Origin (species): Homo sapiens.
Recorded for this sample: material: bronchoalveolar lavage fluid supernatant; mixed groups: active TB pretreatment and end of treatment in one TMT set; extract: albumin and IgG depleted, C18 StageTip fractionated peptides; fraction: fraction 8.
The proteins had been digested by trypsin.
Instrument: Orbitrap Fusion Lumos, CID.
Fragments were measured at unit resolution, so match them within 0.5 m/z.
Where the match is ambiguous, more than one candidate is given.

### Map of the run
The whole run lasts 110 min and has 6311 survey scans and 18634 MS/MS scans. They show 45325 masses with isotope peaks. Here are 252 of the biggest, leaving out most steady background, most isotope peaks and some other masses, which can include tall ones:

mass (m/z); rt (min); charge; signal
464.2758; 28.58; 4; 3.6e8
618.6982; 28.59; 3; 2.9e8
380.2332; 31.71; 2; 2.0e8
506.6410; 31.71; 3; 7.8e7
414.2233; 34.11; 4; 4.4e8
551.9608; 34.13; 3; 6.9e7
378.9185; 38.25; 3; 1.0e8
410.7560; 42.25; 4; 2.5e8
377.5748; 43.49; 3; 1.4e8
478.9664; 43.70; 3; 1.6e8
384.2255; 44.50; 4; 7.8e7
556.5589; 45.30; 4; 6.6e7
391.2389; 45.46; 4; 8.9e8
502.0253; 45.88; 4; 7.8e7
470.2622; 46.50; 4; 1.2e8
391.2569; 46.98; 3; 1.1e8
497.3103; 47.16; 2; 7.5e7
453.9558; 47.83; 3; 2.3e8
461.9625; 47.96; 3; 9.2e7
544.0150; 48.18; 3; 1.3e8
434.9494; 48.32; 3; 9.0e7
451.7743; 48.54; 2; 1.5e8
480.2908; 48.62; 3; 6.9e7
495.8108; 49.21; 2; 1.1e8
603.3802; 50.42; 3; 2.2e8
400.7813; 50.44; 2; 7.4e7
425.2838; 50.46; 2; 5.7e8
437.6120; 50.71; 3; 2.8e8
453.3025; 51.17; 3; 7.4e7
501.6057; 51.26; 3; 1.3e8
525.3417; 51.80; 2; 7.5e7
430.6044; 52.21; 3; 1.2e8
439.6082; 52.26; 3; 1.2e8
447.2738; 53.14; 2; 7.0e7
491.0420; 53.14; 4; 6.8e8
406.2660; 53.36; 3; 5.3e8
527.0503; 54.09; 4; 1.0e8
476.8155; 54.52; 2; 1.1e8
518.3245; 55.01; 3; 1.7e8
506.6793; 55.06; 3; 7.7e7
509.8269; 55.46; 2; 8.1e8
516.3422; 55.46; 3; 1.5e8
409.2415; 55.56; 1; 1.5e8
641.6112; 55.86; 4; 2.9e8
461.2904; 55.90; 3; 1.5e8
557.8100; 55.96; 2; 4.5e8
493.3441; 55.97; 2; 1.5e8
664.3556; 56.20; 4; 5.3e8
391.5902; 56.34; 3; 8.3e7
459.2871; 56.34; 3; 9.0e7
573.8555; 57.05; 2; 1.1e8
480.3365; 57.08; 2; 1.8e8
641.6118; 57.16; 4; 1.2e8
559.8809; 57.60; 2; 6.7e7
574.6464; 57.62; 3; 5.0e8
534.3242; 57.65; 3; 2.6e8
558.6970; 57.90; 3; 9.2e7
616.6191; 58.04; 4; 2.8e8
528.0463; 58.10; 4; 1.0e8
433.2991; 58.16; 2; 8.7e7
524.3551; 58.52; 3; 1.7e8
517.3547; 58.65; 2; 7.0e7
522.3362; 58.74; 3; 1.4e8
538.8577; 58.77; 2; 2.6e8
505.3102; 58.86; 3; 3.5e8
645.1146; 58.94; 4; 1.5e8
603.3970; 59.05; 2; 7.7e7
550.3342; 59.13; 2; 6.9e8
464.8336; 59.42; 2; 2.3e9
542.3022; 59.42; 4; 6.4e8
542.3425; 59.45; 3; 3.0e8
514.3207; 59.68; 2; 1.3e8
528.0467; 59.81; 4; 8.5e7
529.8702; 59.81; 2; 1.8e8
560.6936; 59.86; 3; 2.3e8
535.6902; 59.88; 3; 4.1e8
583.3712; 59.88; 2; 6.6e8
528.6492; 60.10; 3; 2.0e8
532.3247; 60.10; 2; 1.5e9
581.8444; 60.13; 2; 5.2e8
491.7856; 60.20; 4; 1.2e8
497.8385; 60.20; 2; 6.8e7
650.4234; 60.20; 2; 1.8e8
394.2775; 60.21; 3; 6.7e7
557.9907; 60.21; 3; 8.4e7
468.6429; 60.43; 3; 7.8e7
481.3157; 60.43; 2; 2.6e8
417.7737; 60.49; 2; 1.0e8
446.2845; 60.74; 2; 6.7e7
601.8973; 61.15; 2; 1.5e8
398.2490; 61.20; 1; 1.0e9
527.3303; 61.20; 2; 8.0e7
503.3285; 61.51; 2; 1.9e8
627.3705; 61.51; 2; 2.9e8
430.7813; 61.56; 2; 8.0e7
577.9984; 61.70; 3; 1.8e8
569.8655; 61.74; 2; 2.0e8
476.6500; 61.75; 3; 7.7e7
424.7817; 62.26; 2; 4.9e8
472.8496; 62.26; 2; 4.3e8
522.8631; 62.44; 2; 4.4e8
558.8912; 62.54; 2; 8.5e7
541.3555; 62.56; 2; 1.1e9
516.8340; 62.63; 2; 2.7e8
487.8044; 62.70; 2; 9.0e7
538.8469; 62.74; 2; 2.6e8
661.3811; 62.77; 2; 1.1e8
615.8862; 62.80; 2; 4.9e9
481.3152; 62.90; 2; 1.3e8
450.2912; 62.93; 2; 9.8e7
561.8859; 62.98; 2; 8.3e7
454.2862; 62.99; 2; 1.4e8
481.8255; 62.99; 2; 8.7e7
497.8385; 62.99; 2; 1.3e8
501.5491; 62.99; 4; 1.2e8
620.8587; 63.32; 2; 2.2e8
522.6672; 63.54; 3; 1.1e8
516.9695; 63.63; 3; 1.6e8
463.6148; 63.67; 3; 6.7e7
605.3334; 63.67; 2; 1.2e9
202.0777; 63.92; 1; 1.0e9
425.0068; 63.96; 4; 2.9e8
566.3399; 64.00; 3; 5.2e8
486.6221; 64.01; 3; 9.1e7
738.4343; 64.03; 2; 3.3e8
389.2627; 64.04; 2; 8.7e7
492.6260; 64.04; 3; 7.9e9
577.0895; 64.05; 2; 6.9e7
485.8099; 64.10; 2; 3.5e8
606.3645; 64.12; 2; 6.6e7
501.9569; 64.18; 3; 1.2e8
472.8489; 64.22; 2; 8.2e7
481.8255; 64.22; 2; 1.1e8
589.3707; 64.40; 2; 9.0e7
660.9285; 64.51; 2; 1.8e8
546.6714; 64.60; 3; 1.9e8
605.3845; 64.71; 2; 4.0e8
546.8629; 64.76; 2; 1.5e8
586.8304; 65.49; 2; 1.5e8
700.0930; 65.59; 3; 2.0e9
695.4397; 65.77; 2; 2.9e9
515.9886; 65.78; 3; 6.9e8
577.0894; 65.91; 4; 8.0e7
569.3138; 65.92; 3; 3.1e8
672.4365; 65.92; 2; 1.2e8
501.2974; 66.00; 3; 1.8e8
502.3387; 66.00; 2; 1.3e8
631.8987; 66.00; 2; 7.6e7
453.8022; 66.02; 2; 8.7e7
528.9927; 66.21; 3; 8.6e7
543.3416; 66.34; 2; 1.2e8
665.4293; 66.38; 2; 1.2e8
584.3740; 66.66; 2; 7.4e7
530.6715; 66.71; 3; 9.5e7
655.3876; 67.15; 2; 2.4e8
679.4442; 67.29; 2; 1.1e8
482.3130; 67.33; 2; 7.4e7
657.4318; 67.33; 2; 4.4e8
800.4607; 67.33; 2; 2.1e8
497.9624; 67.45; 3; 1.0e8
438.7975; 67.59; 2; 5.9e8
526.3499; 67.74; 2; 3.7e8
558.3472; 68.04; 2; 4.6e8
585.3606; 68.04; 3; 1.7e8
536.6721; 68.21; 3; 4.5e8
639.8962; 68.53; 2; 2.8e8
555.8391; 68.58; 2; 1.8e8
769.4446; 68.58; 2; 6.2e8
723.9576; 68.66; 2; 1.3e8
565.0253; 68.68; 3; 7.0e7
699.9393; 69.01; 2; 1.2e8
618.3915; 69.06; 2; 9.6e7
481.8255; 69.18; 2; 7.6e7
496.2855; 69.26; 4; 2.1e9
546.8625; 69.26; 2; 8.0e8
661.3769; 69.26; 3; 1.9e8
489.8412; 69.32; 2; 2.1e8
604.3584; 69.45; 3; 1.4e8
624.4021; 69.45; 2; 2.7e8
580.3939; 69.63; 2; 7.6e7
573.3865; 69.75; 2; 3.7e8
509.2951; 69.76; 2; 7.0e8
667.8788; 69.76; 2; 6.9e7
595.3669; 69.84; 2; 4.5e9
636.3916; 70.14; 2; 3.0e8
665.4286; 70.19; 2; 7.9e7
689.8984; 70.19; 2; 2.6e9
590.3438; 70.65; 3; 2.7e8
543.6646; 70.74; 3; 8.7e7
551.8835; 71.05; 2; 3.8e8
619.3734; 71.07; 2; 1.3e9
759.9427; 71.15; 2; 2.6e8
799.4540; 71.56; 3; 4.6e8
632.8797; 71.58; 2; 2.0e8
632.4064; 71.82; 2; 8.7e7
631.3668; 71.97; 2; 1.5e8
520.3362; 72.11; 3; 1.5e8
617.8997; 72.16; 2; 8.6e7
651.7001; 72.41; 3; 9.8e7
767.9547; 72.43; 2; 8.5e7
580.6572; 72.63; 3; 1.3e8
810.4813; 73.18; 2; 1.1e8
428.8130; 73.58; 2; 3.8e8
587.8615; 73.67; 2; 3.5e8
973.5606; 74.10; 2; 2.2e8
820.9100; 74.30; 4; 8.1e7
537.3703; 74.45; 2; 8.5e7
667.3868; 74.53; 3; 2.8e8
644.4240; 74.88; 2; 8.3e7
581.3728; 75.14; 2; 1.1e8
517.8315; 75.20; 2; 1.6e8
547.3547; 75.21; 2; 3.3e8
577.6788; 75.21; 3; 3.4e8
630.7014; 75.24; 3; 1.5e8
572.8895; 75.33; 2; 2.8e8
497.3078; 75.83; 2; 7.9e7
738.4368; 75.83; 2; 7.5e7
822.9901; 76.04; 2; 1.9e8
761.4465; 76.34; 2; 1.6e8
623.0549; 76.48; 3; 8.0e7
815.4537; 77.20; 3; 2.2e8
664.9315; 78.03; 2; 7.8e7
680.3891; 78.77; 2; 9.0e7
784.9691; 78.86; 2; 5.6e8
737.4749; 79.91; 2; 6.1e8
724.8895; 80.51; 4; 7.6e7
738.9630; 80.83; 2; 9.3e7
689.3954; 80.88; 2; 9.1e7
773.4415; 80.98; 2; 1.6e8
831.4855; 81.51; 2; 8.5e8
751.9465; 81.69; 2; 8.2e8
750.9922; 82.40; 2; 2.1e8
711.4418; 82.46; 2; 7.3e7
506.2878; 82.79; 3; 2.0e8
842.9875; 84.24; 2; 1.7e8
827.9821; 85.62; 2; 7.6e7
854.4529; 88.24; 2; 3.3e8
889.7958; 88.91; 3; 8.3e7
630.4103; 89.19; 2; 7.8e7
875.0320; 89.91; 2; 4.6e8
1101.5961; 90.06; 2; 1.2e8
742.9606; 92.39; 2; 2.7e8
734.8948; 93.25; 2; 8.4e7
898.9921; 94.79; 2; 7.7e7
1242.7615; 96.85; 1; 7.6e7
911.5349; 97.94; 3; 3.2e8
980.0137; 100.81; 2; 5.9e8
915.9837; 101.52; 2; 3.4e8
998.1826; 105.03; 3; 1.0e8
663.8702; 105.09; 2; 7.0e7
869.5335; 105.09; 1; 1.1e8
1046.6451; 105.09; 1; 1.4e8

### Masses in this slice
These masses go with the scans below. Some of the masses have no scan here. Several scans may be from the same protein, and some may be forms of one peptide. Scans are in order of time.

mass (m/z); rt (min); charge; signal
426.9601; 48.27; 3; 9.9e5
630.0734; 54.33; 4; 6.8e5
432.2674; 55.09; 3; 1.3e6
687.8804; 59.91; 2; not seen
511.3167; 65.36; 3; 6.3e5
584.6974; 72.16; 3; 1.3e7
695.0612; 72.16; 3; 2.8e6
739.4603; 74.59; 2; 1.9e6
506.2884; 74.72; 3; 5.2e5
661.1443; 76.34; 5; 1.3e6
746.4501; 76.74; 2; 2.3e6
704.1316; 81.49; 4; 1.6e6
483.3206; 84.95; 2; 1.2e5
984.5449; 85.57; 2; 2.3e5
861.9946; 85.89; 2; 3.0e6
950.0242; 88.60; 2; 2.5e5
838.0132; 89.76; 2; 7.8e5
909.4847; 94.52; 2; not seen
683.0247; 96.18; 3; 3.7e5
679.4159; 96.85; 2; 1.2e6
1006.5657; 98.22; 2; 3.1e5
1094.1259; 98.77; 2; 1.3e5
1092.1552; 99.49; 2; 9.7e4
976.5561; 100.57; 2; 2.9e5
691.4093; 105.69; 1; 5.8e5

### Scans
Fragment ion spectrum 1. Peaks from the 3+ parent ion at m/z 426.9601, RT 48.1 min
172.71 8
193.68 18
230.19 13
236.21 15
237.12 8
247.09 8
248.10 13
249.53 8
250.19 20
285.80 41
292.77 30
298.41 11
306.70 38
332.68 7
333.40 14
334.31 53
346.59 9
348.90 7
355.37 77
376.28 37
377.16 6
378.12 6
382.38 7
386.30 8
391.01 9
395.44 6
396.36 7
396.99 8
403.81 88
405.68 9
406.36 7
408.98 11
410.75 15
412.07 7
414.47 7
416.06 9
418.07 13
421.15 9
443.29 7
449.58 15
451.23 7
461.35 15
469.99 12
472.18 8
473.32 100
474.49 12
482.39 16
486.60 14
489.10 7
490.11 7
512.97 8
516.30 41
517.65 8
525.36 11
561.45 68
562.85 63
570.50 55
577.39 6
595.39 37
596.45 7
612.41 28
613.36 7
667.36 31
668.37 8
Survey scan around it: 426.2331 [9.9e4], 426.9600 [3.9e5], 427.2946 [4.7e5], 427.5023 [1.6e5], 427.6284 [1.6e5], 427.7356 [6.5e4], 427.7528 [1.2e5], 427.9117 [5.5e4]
Rank 1: [+229.1629]-LRPLPPK[+229.1629]
Match confidence: favoured, 65%
Not ruled out: [+229.1629]-LRLPPPK[+229.1629] (outside chance, 30%)
Fragment assignments for the leading candidate:
b2++: 250.19
y3++: 285.80
b4++: 355.37
y1: 376.28
y1 isotope: 377.16
y5++: 391.01
b5++: 403.81
parent-H2O+++: 421.15
y2: 473.32
y2 isotope: 474.49
b2-NH3: 482.39
y3: 570.50

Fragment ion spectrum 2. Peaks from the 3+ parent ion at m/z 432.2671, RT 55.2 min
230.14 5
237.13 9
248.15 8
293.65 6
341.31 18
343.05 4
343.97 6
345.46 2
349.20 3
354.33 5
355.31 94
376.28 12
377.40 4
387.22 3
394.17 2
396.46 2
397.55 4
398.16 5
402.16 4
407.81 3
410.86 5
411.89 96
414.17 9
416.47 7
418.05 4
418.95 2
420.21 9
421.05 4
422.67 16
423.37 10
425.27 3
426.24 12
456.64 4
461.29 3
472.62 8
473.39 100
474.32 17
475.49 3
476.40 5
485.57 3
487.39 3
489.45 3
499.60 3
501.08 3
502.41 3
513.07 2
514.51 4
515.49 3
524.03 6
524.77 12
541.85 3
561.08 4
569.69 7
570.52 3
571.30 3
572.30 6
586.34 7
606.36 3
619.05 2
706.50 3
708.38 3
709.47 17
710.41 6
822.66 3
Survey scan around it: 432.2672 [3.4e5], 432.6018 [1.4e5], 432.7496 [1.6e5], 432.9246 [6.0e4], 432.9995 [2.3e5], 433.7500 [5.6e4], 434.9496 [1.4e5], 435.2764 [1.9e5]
Rank 1: [+229.1629]-DQHVLPK[+229.1629]
Match confidence: secure, 98%
Not ruled out: nothing close
Fragment assignments:
y2++ or b2++: 237.13
b4++: 355.31
y1: 376.28
y1 isotope: 377.40
b5++ or y5++: 411.89
parent-H2O+++: 426.24
y2: 473.39
y2 isotope: 474.32
b4: 709.47
b4 isotope: 710.41

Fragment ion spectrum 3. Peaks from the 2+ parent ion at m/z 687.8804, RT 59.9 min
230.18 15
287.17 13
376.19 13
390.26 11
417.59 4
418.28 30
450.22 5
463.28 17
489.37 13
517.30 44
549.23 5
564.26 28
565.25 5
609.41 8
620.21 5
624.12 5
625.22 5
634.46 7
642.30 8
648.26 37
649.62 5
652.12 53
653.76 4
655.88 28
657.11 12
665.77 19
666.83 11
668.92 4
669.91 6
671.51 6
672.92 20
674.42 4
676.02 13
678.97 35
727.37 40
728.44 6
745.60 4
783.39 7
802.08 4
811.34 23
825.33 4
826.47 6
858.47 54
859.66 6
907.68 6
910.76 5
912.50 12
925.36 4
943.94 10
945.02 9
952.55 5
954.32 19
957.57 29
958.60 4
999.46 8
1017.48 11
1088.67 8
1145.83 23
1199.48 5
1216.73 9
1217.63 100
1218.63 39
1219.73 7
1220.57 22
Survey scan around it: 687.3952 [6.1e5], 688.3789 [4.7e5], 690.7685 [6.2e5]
Rank 1: [+229.1629]-GMVMYTSK[+229.1629]
Match confidence: secure, 99%
Not ruled out: nothing close
Fragment assignments:
b1: 287.17
y1: 376.19
a2: 390.26
b2: 418.28
y2: 463.28
a3: 489.37
b3: 517.30
y3: 564.26
y3 isotope: 565.25
b4: 648.26
parent-H2O++: 678.97
y4: 727.37
y4 isotope: 728.44
a5: 783.39
b5: 811.34
y5: 858.47
y5 isotope: 859.66
b6: 912.50
y6: 957.57
y6 isotope: 958.60
b7: 999.46
y7: 1088.67

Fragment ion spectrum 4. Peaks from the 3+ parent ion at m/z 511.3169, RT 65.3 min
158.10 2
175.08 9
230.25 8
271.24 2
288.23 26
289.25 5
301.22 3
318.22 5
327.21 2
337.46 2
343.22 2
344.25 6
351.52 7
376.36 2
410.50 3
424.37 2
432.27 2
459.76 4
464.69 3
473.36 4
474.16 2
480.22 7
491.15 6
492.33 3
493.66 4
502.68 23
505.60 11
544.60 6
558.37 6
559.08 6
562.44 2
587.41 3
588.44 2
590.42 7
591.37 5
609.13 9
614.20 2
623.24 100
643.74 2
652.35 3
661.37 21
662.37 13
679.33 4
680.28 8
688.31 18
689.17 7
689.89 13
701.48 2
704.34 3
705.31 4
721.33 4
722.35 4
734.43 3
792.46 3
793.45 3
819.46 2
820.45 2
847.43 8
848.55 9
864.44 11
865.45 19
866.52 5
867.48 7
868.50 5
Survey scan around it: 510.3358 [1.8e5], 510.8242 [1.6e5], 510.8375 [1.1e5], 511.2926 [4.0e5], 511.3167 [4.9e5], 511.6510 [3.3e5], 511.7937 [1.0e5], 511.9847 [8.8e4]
Rank 1: [+229.1629]-K[+229.1629]NPFGIEIR
Match confidence: secure, 98%
Not ruled out: nothing close
Fragment assignments:
y1: 175.08
y2: 288.23
parent-H2O+++: 505.60
b7++: 623.24
b2: 701.48
y6: 734.43

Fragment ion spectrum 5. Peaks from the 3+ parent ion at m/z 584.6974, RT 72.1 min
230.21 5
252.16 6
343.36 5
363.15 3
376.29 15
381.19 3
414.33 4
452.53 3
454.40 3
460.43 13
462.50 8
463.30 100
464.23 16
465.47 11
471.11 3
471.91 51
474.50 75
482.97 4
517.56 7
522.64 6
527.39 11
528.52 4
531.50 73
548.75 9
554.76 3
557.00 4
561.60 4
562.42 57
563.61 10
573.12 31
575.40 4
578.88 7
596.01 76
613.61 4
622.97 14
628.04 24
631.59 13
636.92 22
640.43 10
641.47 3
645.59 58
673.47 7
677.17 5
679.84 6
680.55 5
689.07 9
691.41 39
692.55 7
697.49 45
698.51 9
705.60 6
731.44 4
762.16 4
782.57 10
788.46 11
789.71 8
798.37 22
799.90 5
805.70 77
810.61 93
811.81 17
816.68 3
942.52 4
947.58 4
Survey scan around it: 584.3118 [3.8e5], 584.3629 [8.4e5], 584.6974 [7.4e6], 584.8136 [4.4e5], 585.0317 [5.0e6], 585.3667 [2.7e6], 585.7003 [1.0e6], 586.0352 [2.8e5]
Rank 1: [+229.1629]-LAILGIHNEVSK[+229.1629]
Match confidence: secure, 99%
Not ruled out: nothing close
Fragment assignments:
b1: 343.36
y1: 376.29
b2: 414.33
y2: 463.30
y2 isotope: 464.23
y6++: 471.91
b7++: 474.50
b3: 527.39
b8++: 531.50
y8++: 557.00
y3: 562.42
y3 isotope: 563.61
b9++: 596.01
y9++: 613.61
b4: 640.43
b4 isotope: 641.47
b10++: 645.59
y4-H2O: 673.47
b11++: 689.07
y4: 691.41
y4 isotope: 692.55
b5: 697.49
b5 isotope: 698.51
y11++: 705.60
y5-NH3: 788.46
b6: 810.61
b6 isotope: 811.81
y6: 942.52
b7: 947.58

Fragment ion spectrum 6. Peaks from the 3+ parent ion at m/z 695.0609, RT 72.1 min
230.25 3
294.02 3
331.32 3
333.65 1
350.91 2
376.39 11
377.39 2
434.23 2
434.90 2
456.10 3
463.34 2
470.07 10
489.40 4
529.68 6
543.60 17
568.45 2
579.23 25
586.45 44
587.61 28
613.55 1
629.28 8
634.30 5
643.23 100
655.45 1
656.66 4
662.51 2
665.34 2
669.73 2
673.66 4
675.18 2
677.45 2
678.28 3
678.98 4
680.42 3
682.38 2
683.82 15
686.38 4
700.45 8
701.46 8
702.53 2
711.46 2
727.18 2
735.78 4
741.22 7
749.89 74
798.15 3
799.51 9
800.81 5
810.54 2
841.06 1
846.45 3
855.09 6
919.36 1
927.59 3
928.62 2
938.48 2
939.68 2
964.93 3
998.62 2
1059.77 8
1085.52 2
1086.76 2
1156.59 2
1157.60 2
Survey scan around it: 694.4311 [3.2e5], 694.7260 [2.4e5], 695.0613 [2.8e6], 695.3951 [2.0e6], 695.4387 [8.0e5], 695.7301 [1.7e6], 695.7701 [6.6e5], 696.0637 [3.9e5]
Rank 1: [+229.1629]-GQHLSDAFAQVNPLK[+229.1629]
Match confidence: secure, 99%
Not ruled out: nothing close
Fragment assignments:
y4++: 350.91
y1: 376.39
y1 isotope: 377.39
b6++: 434.23
b7++: 470.07
y2: 489.40
b8++: 543.60
y3-H2O: 568.45
b9++: 579.23
y3: 586.45
b10++: 643.23
b4: 665.34
b11-H2O++ or b11-NH3++: 683.82
y4: 700.45
b13++: 798.15
y5: 799.51
y6: 927.59
y6 isotope: 928.62
b7: 938.48
y7: 998.62
b9: 1156.59

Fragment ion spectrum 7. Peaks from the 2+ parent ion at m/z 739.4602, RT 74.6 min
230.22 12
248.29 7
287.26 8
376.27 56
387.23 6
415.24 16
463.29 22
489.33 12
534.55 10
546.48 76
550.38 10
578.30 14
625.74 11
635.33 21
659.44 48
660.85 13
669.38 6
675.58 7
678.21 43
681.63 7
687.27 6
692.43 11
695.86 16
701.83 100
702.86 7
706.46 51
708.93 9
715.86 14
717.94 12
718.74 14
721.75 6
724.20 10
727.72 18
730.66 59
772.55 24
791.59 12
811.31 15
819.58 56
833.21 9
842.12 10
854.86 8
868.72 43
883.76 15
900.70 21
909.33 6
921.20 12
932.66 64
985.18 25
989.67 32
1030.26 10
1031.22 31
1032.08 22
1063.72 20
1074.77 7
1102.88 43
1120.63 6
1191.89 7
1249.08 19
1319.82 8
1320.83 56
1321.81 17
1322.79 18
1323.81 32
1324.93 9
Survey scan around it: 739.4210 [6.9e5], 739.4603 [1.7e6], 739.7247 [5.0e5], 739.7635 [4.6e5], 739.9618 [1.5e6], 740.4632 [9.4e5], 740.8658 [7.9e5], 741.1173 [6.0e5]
Rank 1: [+229.1629]-GQYQLLGIK[+229.1629]
Match confidence: secure, 99%
Not ruled out: nothing close
Fragment assignments:
b1: 287.26
y1: 376.27
b2: 415.24
y2: 489.33
y3: 546.48
a3: 550.38
b3: 578.30
y4: 659.44
b4: 706.46
parent-H2O++: 730.66
y5: 772.55
a5: 791.59
b5: 819.58
y6-NH3: 883.76
y6: 900.70
b6: 932.66
b7: 989.67
y7: 1063.72
a8: 1074.77
b8: 1102.88
y8: 1191.89

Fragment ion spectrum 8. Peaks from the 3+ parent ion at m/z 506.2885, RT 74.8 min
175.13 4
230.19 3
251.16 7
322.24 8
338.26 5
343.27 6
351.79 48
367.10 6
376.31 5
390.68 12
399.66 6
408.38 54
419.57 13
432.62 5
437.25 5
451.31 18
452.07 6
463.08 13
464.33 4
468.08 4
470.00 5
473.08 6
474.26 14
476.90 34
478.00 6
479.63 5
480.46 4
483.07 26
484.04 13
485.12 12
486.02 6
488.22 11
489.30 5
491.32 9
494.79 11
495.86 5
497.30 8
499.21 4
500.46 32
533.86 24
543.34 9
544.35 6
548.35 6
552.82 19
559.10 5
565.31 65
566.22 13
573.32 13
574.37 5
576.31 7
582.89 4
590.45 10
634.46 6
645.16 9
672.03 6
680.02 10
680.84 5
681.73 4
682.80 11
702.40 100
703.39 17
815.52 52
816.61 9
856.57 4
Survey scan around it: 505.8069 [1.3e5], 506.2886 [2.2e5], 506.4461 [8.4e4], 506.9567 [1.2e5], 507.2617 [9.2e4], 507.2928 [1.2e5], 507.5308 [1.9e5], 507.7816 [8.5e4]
Rank 1: [+229.1629]-LMVELHNLYR
Match confidence: secure, 99%
Not ruled out: nothing close
Fragment assignments:
y1: 175.13
y2: 338.26
b1: 343.27
y5++: 351.79
y6++ or b5++: 408.38
y3: 451.31
b2: 474.26
b6++: 476.90
parent-H2O+++: 500.46
b7++: 533.86
y4: 565.31
y4 isotope: 566.22
b3: 573.32
b3 isotope: 574.37
b8++: 590.45
b9++: 672.03
y5 or b4: 702.40
b5 or y6: 815.52

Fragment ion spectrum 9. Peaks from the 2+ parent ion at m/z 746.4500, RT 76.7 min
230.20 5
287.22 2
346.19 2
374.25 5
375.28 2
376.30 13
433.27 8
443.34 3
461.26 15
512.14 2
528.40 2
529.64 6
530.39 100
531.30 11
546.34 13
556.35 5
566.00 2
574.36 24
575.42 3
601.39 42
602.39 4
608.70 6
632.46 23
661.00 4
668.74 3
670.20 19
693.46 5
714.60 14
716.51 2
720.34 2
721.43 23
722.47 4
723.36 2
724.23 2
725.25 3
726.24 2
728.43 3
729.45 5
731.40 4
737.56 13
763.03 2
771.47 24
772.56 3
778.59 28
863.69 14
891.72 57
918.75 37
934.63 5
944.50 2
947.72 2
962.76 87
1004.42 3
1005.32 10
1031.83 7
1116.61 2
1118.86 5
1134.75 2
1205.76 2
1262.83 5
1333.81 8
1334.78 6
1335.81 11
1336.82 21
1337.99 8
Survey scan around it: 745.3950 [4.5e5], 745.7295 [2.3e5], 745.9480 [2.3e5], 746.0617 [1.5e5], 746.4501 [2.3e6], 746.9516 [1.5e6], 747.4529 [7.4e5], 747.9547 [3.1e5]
Rank 1: [+229.1629]-GSSIFGLAPGK[+229.1629]
Match confidence: secure, 99%
Not ruled out: nothing close
Fragment assignments:
b1: 287.22
a2: 346.19
b2: 374.25
y1: 376.30
y2 or a3: 433.27
b3-H2O: 443.34
b3: 461.26
y3: 530.39
y3 isotope: 531.30
a4: 546.34
b4-H2O: 556.35
b4: 574.36
b4 isotope: 575.42
y4: 601.39
y4 isotope: 602.39
a5: 693.46
y5: 714.60
b5: 721.43
b5 isotope: 722.47
parent-H2O++: 737.56
y6: 771.47
y6 isotope: 772.56
b6: 778.59
b7: 891.72
y7: 918.75
a8: 934.63
b8: 962.76
b10: 1116.61
y9: 1118.86
y10: 1205.76

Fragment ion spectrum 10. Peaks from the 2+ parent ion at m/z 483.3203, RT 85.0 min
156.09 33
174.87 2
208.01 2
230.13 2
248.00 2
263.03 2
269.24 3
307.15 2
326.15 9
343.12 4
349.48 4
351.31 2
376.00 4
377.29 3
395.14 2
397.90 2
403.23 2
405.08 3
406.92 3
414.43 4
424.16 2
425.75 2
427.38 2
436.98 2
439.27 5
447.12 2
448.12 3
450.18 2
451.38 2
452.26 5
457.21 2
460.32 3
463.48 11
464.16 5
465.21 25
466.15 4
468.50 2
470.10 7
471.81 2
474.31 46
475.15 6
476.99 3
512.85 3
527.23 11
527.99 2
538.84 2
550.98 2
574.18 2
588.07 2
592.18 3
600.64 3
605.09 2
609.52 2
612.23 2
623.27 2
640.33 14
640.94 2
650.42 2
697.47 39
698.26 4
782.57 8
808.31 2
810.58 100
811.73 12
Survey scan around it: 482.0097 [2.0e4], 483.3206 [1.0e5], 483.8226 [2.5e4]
Compared with scan 5, the neutral mass is about 786.44 Da lighter. Recurring here: that scan's b1, b2, b3, b4, b5 and b6. Shifted by that mass: that scan's y6 to 156.09 (y1 here).
Rank 1: [+229.1629]-LAILGIH
Match confidence: secure, 99%
Not ruled out: nothing close
Fragment assignments:
y1: 156.09
y2: 269.24
y3: 326.15
b1: 343.12
b2: 414.43
y4: 439.27
parent-H2O++: 474.31
b3: 527.23
b4: 640.33
b5: 697.47
a6: 782.57
b6: 810.58
b6 isotope: 811.73

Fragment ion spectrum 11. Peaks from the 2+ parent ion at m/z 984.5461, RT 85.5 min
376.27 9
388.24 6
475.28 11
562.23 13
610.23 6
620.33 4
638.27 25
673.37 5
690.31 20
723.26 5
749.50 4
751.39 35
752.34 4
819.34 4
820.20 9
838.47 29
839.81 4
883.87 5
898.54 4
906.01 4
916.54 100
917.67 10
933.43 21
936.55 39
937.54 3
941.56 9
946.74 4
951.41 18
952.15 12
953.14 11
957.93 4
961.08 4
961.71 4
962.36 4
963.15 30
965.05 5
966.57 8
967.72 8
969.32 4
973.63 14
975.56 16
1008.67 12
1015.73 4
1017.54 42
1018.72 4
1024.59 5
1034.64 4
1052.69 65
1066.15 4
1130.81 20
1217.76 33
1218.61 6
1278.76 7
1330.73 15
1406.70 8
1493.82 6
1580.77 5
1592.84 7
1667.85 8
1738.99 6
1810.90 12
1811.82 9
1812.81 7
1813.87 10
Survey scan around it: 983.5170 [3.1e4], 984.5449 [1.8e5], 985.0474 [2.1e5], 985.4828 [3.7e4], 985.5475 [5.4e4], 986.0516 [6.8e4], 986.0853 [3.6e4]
Rank 1: [+229.1629]-ASSYLSLTPEQWK[+229.1629]
Match confidence: secure, 99%
Not ruled out: nothing close
Fragment assignments:
y1: 376.27
b2: 388.24
b3: 475.28
y2: 562.23
a4: 610.23
b4-H2O: 620.33
b4: 638.27
y3-NH3: 673.37
y3: 690.31
a5: 723.26
b5: 751.39
b5 isotope: 752.34
y4: 819.34
b6: 838.47
y5-H2O: 898.54
y5: 916.54
y5 isotope: 917.67
b7-H2O: 933.43
b7: 951.41
parent-H2O++: 975.56
y6: 1017.54
y6 isotope: 1018.72
a8: 1024.59
b8-H2O: 1034.64
b8: 1052.69
y7: 1130.81
y8: 1217.76
y8 isotope: 1218.61
b10: 1278.76
y9: 1330.73
b11: 1406.70
y10: 1493.82
y11: 1580.77
b12: 1592.84
y12: 1667.85

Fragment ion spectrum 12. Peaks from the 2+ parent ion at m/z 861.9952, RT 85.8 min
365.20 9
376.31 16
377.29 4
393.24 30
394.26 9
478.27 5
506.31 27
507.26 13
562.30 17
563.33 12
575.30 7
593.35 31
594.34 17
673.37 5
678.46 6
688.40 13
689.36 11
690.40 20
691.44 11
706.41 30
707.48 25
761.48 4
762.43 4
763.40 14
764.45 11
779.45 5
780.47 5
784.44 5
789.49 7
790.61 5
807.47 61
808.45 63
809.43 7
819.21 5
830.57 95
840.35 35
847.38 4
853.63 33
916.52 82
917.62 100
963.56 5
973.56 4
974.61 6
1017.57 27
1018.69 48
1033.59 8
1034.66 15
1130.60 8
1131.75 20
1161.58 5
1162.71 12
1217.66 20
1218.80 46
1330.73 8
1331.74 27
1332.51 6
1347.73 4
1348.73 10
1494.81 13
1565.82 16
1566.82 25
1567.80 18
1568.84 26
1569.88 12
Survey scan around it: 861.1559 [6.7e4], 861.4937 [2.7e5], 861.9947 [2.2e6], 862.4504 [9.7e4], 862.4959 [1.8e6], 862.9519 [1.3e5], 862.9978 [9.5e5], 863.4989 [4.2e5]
Against scan 11, this peptide measures about 245.10 Da lighter. Recurring here: scan 11's y1, y2, y3, y5, y6, y7 and y8. Shifted by that mass: that scan's b4 to 393.24 (b1 here), b5 to 506.31 (b2 here), b6 to 593.35 (b3 here), b7 to 706.41 (b4 here), b8 to 807.47 (b5 here).
Rank 1: [+229.1629]-YLSLTPEQWK[+229.1629]
Match confidence: secure, 99%
Not ruled out: nothing close
Fragment assignments:
a1: 365.20
y1: 376.31
y1 isotope: 377.29
b1: 393.24
b1 isotope: 394.26
a2: 478.27
b2: 506.31
y2: 562.30
b3-H2O: 575.30
b3: 593.35
y3-NH3: 673.37
a4: 678.46
b4-H2O: 688.40
y3: 690.40
y3 isotope: 691.44
b4: 706.41
a5: 779.45
b5-H2O: 789.49
b5: 807.47
y5: 916.52
y6: 1017.57
b7: 1033.59
y7: 1130.60
b8: 1161.58
y8: 1217.66
b9: 1347.73

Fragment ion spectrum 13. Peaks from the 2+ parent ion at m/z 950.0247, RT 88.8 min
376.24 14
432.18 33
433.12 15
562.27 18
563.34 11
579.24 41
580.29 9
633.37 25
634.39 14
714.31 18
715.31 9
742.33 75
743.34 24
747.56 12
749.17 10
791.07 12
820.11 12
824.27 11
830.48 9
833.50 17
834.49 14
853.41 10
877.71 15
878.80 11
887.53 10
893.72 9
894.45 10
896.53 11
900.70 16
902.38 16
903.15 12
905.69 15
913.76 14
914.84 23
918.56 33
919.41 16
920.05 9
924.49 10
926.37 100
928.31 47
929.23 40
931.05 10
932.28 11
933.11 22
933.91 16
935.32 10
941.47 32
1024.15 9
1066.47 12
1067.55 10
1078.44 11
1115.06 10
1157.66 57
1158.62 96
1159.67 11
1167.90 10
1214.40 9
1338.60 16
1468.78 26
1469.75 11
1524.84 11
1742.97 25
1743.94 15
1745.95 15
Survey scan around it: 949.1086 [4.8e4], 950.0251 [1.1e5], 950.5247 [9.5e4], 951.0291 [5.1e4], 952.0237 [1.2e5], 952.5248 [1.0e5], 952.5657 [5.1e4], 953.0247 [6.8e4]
Rank 1: [+229.1629]-SDFYPGAVTVAWK[+229.1629]
Match confidence: secure, 99%
Not ruled out: nothing close
Fragment assignments:
y1: 376.24
b2: 432.18
y2: 562.27
b3: 579.24
b3 isotope: 580.29
y3: 633.37
a4: 714.31
b4: 742.33
b4 isotope: 743.34
y5: 833.50
b6: 896.53
parent-H2O++: 941.47
b8: 1066.47
b8 isotope: 1067.55
y9: 1157.66

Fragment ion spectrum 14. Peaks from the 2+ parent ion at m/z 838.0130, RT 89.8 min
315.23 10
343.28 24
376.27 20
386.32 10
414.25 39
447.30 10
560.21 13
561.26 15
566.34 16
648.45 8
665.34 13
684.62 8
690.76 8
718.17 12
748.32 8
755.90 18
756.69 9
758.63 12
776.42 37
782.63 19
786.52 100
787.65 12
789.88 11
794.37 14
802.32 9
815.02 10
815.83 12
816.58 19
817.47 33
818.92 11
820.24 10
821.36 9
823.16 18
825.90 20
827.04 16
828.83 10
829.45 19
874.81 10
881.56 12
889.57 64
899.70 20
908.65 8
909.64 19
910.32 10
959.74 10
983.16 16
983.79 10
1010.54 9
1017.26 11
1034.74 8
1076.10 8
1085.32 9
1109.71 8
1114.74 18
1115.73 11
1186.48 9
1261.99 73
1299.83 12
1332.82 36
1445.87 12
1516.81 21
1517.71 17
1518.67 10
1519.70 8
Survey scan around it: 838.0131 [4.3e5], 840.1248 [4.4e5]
Rank 1: [+229.1629]-IAFSQIPELAK[+229.1629]
Match confidence: secure, 99%
Not ruled out: nothing close
Fragment assignments:
a1: 315.23
b1: 343.28
y1: 376.27
a2: 386.32
b2: 414.25
y2: 447.30
b3: 561.26
b4: 648.45
b5: 776.42
y5: 786.52
y5 isotope: 787.65
y6-H2O: 881.56
b6: 889.57
y6: 899.70
y8: 1114.74
y9: 1261.99
b10: 1299.83
y10: 1332.82

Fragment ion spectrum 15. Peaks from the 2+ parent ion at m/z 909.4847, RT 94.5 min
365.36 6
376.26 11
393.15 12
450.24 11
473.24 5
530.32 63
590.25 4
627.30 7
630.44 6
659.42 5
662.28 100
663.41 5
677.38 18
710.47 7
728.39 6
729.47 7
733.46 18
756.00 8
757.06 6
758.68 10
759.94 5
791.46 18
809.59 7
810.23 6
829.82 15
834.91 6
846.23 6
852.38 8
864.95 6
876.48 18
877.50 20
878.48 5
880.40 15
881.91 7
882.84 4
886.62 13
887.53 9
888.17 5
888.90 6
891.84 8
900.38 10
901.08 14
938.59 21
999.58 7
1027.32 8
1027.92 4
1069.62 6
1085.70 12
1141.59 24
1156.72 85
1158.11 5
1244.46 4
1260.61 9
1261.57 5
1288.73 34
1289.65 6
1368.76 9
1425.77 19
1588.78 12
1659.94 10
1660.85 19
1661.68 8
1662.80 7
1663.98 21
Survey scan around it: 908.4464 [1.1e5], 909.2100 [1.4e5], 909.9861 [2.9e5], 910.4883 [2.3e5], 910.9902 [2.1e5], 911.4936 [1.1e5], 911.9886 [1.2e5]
Rank 1: [+229.1629]-YGPDAFFNFPGK[+229.1629]
Match confidence: secure, 99%
Not ruled out: nothing close
Fragment assignments:
a1: 365.36
y1: 376.26
b1: 393.15
b2: 450.24
y3: 530.32
y9-H2O++: 627.30
y4-H2O: 659.42
b4: 662.28
b4 isotope: 663.41
y4: 677.38
b5: 733.46
y5: 791.46
b6: 880.40
parent-H2O++: 900.38
y6: 938.59
a7: 999.58
y7: 1085.70
b8: 1141.59
y8: 1156.72
a9: 1260.61
b9: 1288.73
b9 isotope: 1289.65
y10: 1368.76
y11: 1425.77

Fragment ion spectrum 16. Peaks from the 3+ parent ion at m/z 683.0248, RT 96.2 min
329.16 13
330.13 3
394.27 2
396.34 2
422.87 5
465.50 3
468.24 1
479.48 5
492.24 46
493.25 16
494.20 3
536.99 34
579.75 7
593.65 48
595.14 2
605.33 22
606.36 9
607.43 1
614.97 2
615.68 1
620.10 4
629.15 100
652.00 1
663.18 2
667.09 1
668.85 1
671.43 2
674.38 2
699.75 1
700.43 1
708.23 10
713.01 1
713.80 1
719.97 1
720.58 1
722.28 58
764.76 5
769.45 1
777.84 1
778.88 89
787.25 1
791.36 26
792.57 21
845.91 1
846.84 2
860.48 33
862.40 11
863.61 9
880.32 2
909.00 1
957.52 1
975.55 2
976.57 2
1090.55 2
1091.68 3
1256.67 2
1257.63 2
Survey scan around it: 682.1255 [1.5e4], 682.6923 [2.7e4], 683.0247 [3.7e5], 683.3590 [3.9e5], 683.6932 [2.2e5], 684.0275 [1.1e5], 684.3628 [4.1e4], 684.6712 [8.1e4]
Rank 1: [+229.1629]-THGFDGLDLAWLYPGR
Match confidence: secure, 99%
Not ruled out: nothing close
Fragment assignments:
y3: 329.16
b5++: 394.27
b6++: 422.87
y4: 492.24
y4 isotope: 493.25
b8++: 536.99
b9++: 593.65
y5: 605.33
y5 isotope: 606.36
b10++: 629.15
b11++: 722.28
b12++: 778.88
y6: 791.36
y7: 862.40
y8: 975.55
y9: 1090.55

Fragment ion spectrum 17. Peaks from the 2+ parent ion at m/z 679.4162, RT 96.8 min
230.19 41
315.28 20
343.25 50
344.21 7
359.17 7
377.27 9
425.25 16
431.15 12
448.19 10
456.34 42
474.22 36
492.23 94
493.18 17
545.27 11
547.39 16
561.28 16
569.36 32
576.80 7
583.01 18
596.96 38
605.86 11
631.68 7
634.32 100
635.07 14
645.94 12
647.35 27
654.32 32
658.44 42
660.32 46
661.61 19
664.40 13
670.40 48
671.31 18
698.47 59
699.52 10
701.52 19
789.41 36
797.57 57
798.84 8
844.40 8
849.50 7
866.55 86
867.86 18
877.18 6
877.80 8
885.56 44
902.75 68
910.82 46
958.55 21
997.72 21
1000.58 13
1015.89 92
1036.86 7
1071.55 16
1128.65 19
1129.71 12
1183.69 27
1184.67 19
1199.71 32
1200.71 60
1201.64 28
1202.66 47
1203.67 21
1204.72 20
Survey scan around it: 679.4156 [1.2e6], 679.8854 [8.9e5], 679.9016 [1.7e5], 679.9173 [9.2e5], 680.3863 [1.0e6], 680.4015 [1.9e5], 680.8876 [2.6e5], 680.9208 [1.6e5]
Rank 1: [+229.1629]-LLLEVISGER
Match confidence: secure, 99%
Not ruled out: nothing close
Fragment assignments:
a1: 315.28
b1: 343.25
y4-NH3: 431.15
y4: 448.19
b2: 456.34
y5: 561.28
b3: 569.36
y6: 660.32
parent-H2O++: 670.40
b4: 698.47
b4 isotope: 699.52
y7: 789.41
b5: 797.57
b7: 997.72
b8-H2O: 1036.86
b9: 1183.69
b9 isotope: 1184.67

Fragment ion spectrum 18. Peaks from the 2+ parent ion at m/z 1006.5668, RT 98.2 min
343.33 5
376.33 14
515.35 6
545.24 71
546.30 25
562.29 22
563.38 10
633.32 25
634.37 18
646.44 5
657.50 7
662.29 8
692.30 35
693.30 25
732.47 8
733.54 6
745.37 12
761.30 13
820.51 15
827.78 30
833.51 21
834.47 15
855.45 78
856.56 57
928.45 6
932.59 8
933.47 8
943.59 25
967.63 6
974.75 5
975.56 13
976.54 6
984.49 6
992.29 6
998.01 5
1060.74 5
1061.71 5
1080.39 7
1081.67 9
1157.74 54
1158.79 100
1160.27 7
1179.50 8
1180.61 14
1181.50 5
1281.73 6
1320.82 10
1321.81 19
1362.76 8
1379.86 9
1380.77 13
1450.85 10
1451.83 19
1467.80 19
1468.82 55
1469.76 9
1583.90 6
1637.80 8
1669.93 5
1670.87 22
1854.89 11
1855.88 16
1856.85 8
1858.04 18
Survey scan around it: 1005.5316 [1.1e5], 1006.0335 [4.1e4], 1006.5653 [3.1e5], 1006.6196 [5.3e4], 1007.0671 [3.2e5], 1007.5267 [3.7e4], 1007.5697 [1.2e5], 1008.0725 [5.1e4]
Against scan 13, this peptide measures about 113.08 Da heavier. The peaks in common include that scan's y1, y2, y3, y5 and y9. Shifted by that mass: scan 13's b2 to 545.24 (b3 here), b3 to 692.30 (b4 here), b4 to 855.45 (b5 here), b8 to 1179.50 (b9 here).
Rank 1: [+229.1629]-ISDFYPGAVTVAWK[+229.1629]
Match confidence: secure, 99%
Not ruled out: nothing close
Fragment assignments:
b1: 343.33
y1: 376.33
b3: 545.24
b3 isotope: 546.30
y2: 562.29
y2 isotope: 563.38
y3: 633.32
b4: 692.30
y4: 732.47
y5: 833.51
b5: 855.45
y6: 932.59
y8: 1060.74
b8: 1080.39
y9: 1157.74
b9: 1179.50
y10: 1320.82
b11-NH3: 1362.76
b11: 1379.86
b12: 1450.85
y11: 1467.80
y13: 1669.93

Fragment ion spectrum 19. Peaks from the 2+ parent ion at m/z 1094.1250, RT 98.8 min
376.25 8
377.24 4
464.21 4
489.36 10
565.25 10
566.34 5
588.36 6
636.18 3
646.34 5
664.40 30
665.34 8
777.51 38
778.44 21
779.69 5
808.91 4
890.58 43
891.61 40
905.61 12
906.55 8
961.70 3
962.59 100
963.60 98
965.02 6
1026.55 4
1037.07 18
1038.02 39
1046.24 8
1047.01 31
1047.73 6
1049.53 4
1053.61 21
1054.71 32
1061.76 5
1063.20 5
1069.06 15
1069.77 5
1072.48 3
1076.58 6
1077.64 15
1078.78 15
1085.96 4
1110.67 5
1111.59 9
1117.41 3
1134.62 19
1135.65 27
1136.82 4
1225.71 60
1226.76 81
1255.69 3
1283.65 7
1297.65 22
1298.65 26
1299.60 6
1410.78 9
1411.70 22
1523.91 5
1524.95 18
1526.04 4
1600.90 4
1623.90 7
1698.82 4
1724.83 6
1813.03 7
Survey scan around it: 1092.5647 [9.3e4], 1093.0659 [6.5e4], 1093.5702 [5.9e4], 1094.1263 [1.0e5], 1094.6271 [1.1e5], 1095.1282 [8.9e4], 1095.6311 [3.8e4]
Rank 1: [+229.1629]-AYTVLLYGN[+0.9840]GPGYVLK[+229.1629]
Match confidence: secure, 98%
Not ruled out: nothing close
Fragment assignments:
y1: 376.25
b2: 464.21
y2: 489.36
b3: 565.25
b3 isotope: 566.34
y3: 588.36
b4-H2O: 646.34
b4: 664.40
b4 isotope: 665.34
b5: 777.51
b5 isotope: 778.44
b6: 890.58
y6: 905.61
y6 isotope: 906.55
y7: 962.59
b7: 1053.61
y8: 1077.64
b8: 1110.67
y9: 1134.62
b9: 1225.71
y10: 1297.65
y11: 1410.78
y12: 1523.91
b14: 1698.82

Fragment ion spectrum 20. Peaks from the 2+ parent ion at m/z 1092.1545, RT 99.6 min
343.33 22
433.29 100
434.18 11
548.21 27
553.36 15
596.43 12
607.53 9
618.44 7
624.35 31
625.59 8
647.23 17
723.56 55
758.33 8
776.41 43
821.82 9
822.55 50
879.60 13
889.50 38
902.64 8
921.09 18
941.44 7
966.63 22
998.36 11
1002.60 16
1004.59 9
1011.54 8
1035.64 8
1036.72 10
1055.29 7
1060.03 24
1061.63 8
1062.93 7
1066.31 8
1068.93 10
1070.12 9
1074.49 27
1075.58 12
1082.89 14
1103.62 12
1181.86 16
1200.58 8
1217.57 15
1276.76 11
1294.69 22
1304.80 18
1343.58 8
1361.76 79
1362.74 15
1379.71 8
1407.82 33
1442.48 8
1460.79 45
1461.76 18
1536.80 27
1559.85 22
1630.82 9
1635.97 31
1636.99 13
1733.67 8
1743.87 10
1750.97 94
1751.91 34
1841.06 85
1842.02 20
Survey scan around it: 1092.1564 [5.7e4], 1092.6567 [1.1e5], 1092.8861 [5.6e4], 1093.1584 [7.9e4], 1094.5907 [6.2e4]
Rank 1: [+229.1629]-LPLAVVGSNTIIEVN[+0.9840]GK[+229.1629]
Match confidence: secure, 99%
Not ruled out: nothing close
Fragment assignments:
b1: 343.33
y2: 433.29
y2 isotope: 434.18
y3: 548.21
b3: 553.36
a4: 596.43
b4: 624.35
y4: 647.23
b5: 723.56
y5-H2O: 758.33
y5: 776.41
b6: 822.55
b7: 879.60
y6: 889.50
y16++: 921.09
b8: 966.63
y7: 1002.60
y8: 1103.62
y9-NH3: 1200.58
y9: 1217.57
b11-H2O: 1276.76
b11: 1294.69
y10: 1304.80
y11-H2O: 1343.58
y11: 1361.76
y11 isotope: 1362.74
b12: 1407.82
y12: 1460.79
y12 isotope: 1461.76
b13: 1536.80
y13: 1559.85
y14: 1630.82
b14: 1635.97
b14 isotope: 1636.99
y15: 1743.87
b15: 1750.97
b15 isotope: 1751.91
y16: 1841.06
y16 isotope: 1842.02

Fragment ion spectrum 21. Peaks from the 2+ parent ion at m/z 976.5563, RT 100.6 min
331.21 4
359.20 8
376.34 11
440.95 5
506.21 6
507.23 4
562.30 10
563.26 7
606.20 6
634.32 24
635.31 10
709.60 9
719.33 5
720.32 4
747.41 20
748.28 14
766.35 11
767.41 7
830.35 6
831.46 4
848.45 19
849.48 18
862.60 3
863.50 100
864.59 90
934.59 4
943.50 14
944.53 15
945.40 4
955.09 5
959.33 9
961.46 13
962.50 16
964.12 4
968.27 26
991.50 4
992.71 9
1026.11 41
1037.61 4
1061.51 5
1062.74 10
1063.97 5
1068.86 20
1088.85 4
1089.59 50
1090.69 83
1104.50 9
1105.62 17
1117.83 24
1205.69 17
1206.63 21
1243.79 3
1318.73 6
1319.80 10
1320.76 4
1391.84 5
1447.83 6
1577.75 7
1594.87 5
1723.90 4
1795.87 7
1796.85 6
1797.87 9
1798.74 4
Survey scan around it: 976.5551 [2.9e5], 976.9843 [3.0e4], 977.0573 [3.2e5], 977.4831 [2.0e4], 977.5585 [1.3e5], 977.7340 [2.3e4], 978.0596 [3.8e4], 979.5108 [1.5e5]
Rank 1: [+229.1629]-EFQLTLQPGFWK[+229.1629]
Match confidence: secure, 99%
Not ruled out: nothing close
Fragment assignments:
a1: 331.21
y1: 376.34
b2: 506.21
y2: 562.30
a3: 606.20
b3: 634.32
b3 isotope: 635.31
y3: 709.60
a4: 719.33
b4: 747.41
y4: 766.35
b5-H2O: 830.35
b5: 848.45
y5: 863.50
b6-H2O: 943.50
b6-NH3: 944.53
b6-NH3 isotope: 945.40
b6: 961.46
y6: 991.50
a7: 1061.51
b7: 1089.59
y7: 1104.50
y8: 1205.69
b9: 1243.79
y9: 1318.73

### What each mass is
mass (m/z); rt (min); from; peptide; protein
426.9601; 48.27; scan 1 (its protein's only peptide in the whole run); [+229.1629]-LRPLPPK[+229.1629] (uncertain); SPIRE2, if the peptide is right (rests on one peptide)
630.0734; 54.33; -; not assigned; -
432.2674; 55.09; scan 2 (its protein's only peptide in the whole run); [+229.1629]-DQHVLPK[+229.1629]; CCDC15 (rests on one peptide)
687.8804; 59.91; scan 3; [+229.1629]-GMVMYTSK[+229.1629]; ZG16B
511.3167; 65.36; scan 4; [+229.1629]-K[+229.1629]NPFGIEIR; MGAM
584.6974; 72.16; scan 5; [+229.1629]-LAILGIHNEVSK[+229.1629]; ACTN1
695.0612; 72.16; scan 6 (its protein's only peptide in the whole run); [+229.1629]-GQHLSDAFAQVNPLK[+229.1629]; GSTT1 (rests on one peptide)
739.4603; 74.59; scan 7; [+229.1629]-GQYQLLGIK[+229.1629]; ZG16B
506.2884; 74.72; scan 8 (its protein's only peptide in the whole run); [+229.1629]-LMVELHNLYR; PI16 (rests on one peptide)
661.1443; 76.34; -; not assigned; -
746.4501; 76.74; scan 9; [+229.1629]-GSSIFGLAPGK[+229.1629]; ALPP (or a close relative)
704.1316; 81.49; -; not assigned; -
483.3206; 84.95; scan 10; [+229.1629]-LAILGIH; ACTN1
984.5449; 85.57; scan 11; [+229.1629]-ASSYLSLTPEQWK[+229.1629]; Immunoglobulin lambda-1 light chain (P0DOX8) (or a close relative)
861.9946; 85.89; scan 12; [+229.1629]-YLSLTPEQWK[+229.1629]; Immunoglobulin lambda-1 light chain (P0DOX8) (or a close relative)
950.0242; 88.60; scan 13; [+229.1629]-SDFYPGAVTVAWK[+229.1629]; Immunoglobulin lambda-1 light chain (P0DOX8) (or a close relative)
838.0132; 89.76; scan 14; [+229.1629]-IAFSQIPELAK[+229.1629]; LIPA
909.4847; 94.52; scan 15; [+229.1629]-YGPDAFFNFPGK[+229.1629]; LRBA
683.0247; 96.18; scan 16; [+229.1629]-THGFDGLDLAWLYPGR; CHI3L1
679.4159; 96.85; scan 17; [+229.1629]-LLLEVISGER; ACTN1 (or a close relative)
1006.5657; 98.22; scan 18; [+229.1629]-ISDFYPGAVTVAWK[+229.1629]; Immunoglobulin lambda-1 light chain (P0DOX8) (or a close relative)
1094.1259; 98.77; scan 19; [+229.1629]-AYTVLLYGN[+0.9840]GPGYVLK[+229.1629]; ALPP (or a close relative)
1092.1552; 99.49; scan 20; [+229.1629]-LPLAVVGSNTIIEVN[+0.9840]GK[+229.1629]; SEPTIN7
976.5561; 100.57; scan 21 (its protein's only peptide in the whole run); [+229.1629]-EFQLTLQPGFWK[+229.1629]; C16orf89 (rests on one peptide)
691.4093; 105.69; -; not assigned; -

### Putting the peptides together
- Scans 3 and 7: 2 peptides of Pancreatic adenocarcinoma up-regulated factor (ZG16B, Q96DA0). These scans cover residues 96-103 and 133-141 of its 172 residues.
- Scans 5, 10 and 17: 3 peptides of Alpha-actinin-1 (ACTN1, P12814). These scans cover residues 67-76 and 566-577 of its 892 residues. 1 of the peptides could also come from a close relative.
- Scans 9 and 19: 2 peptides of Alkaline phosphatase, placental type (ALPP, P05187). These scans cover residues 393-403 and 409-424 of its 535 residues. Each could also come from a close relative.
- Scans 11, 12, 13 and 18: 4 peptides of Immunoglobulin lambda-1 light chain (P0DOX8). These scans cover residues 140-153 and 178-190 of its 216 residues. Each could also come from a close relative.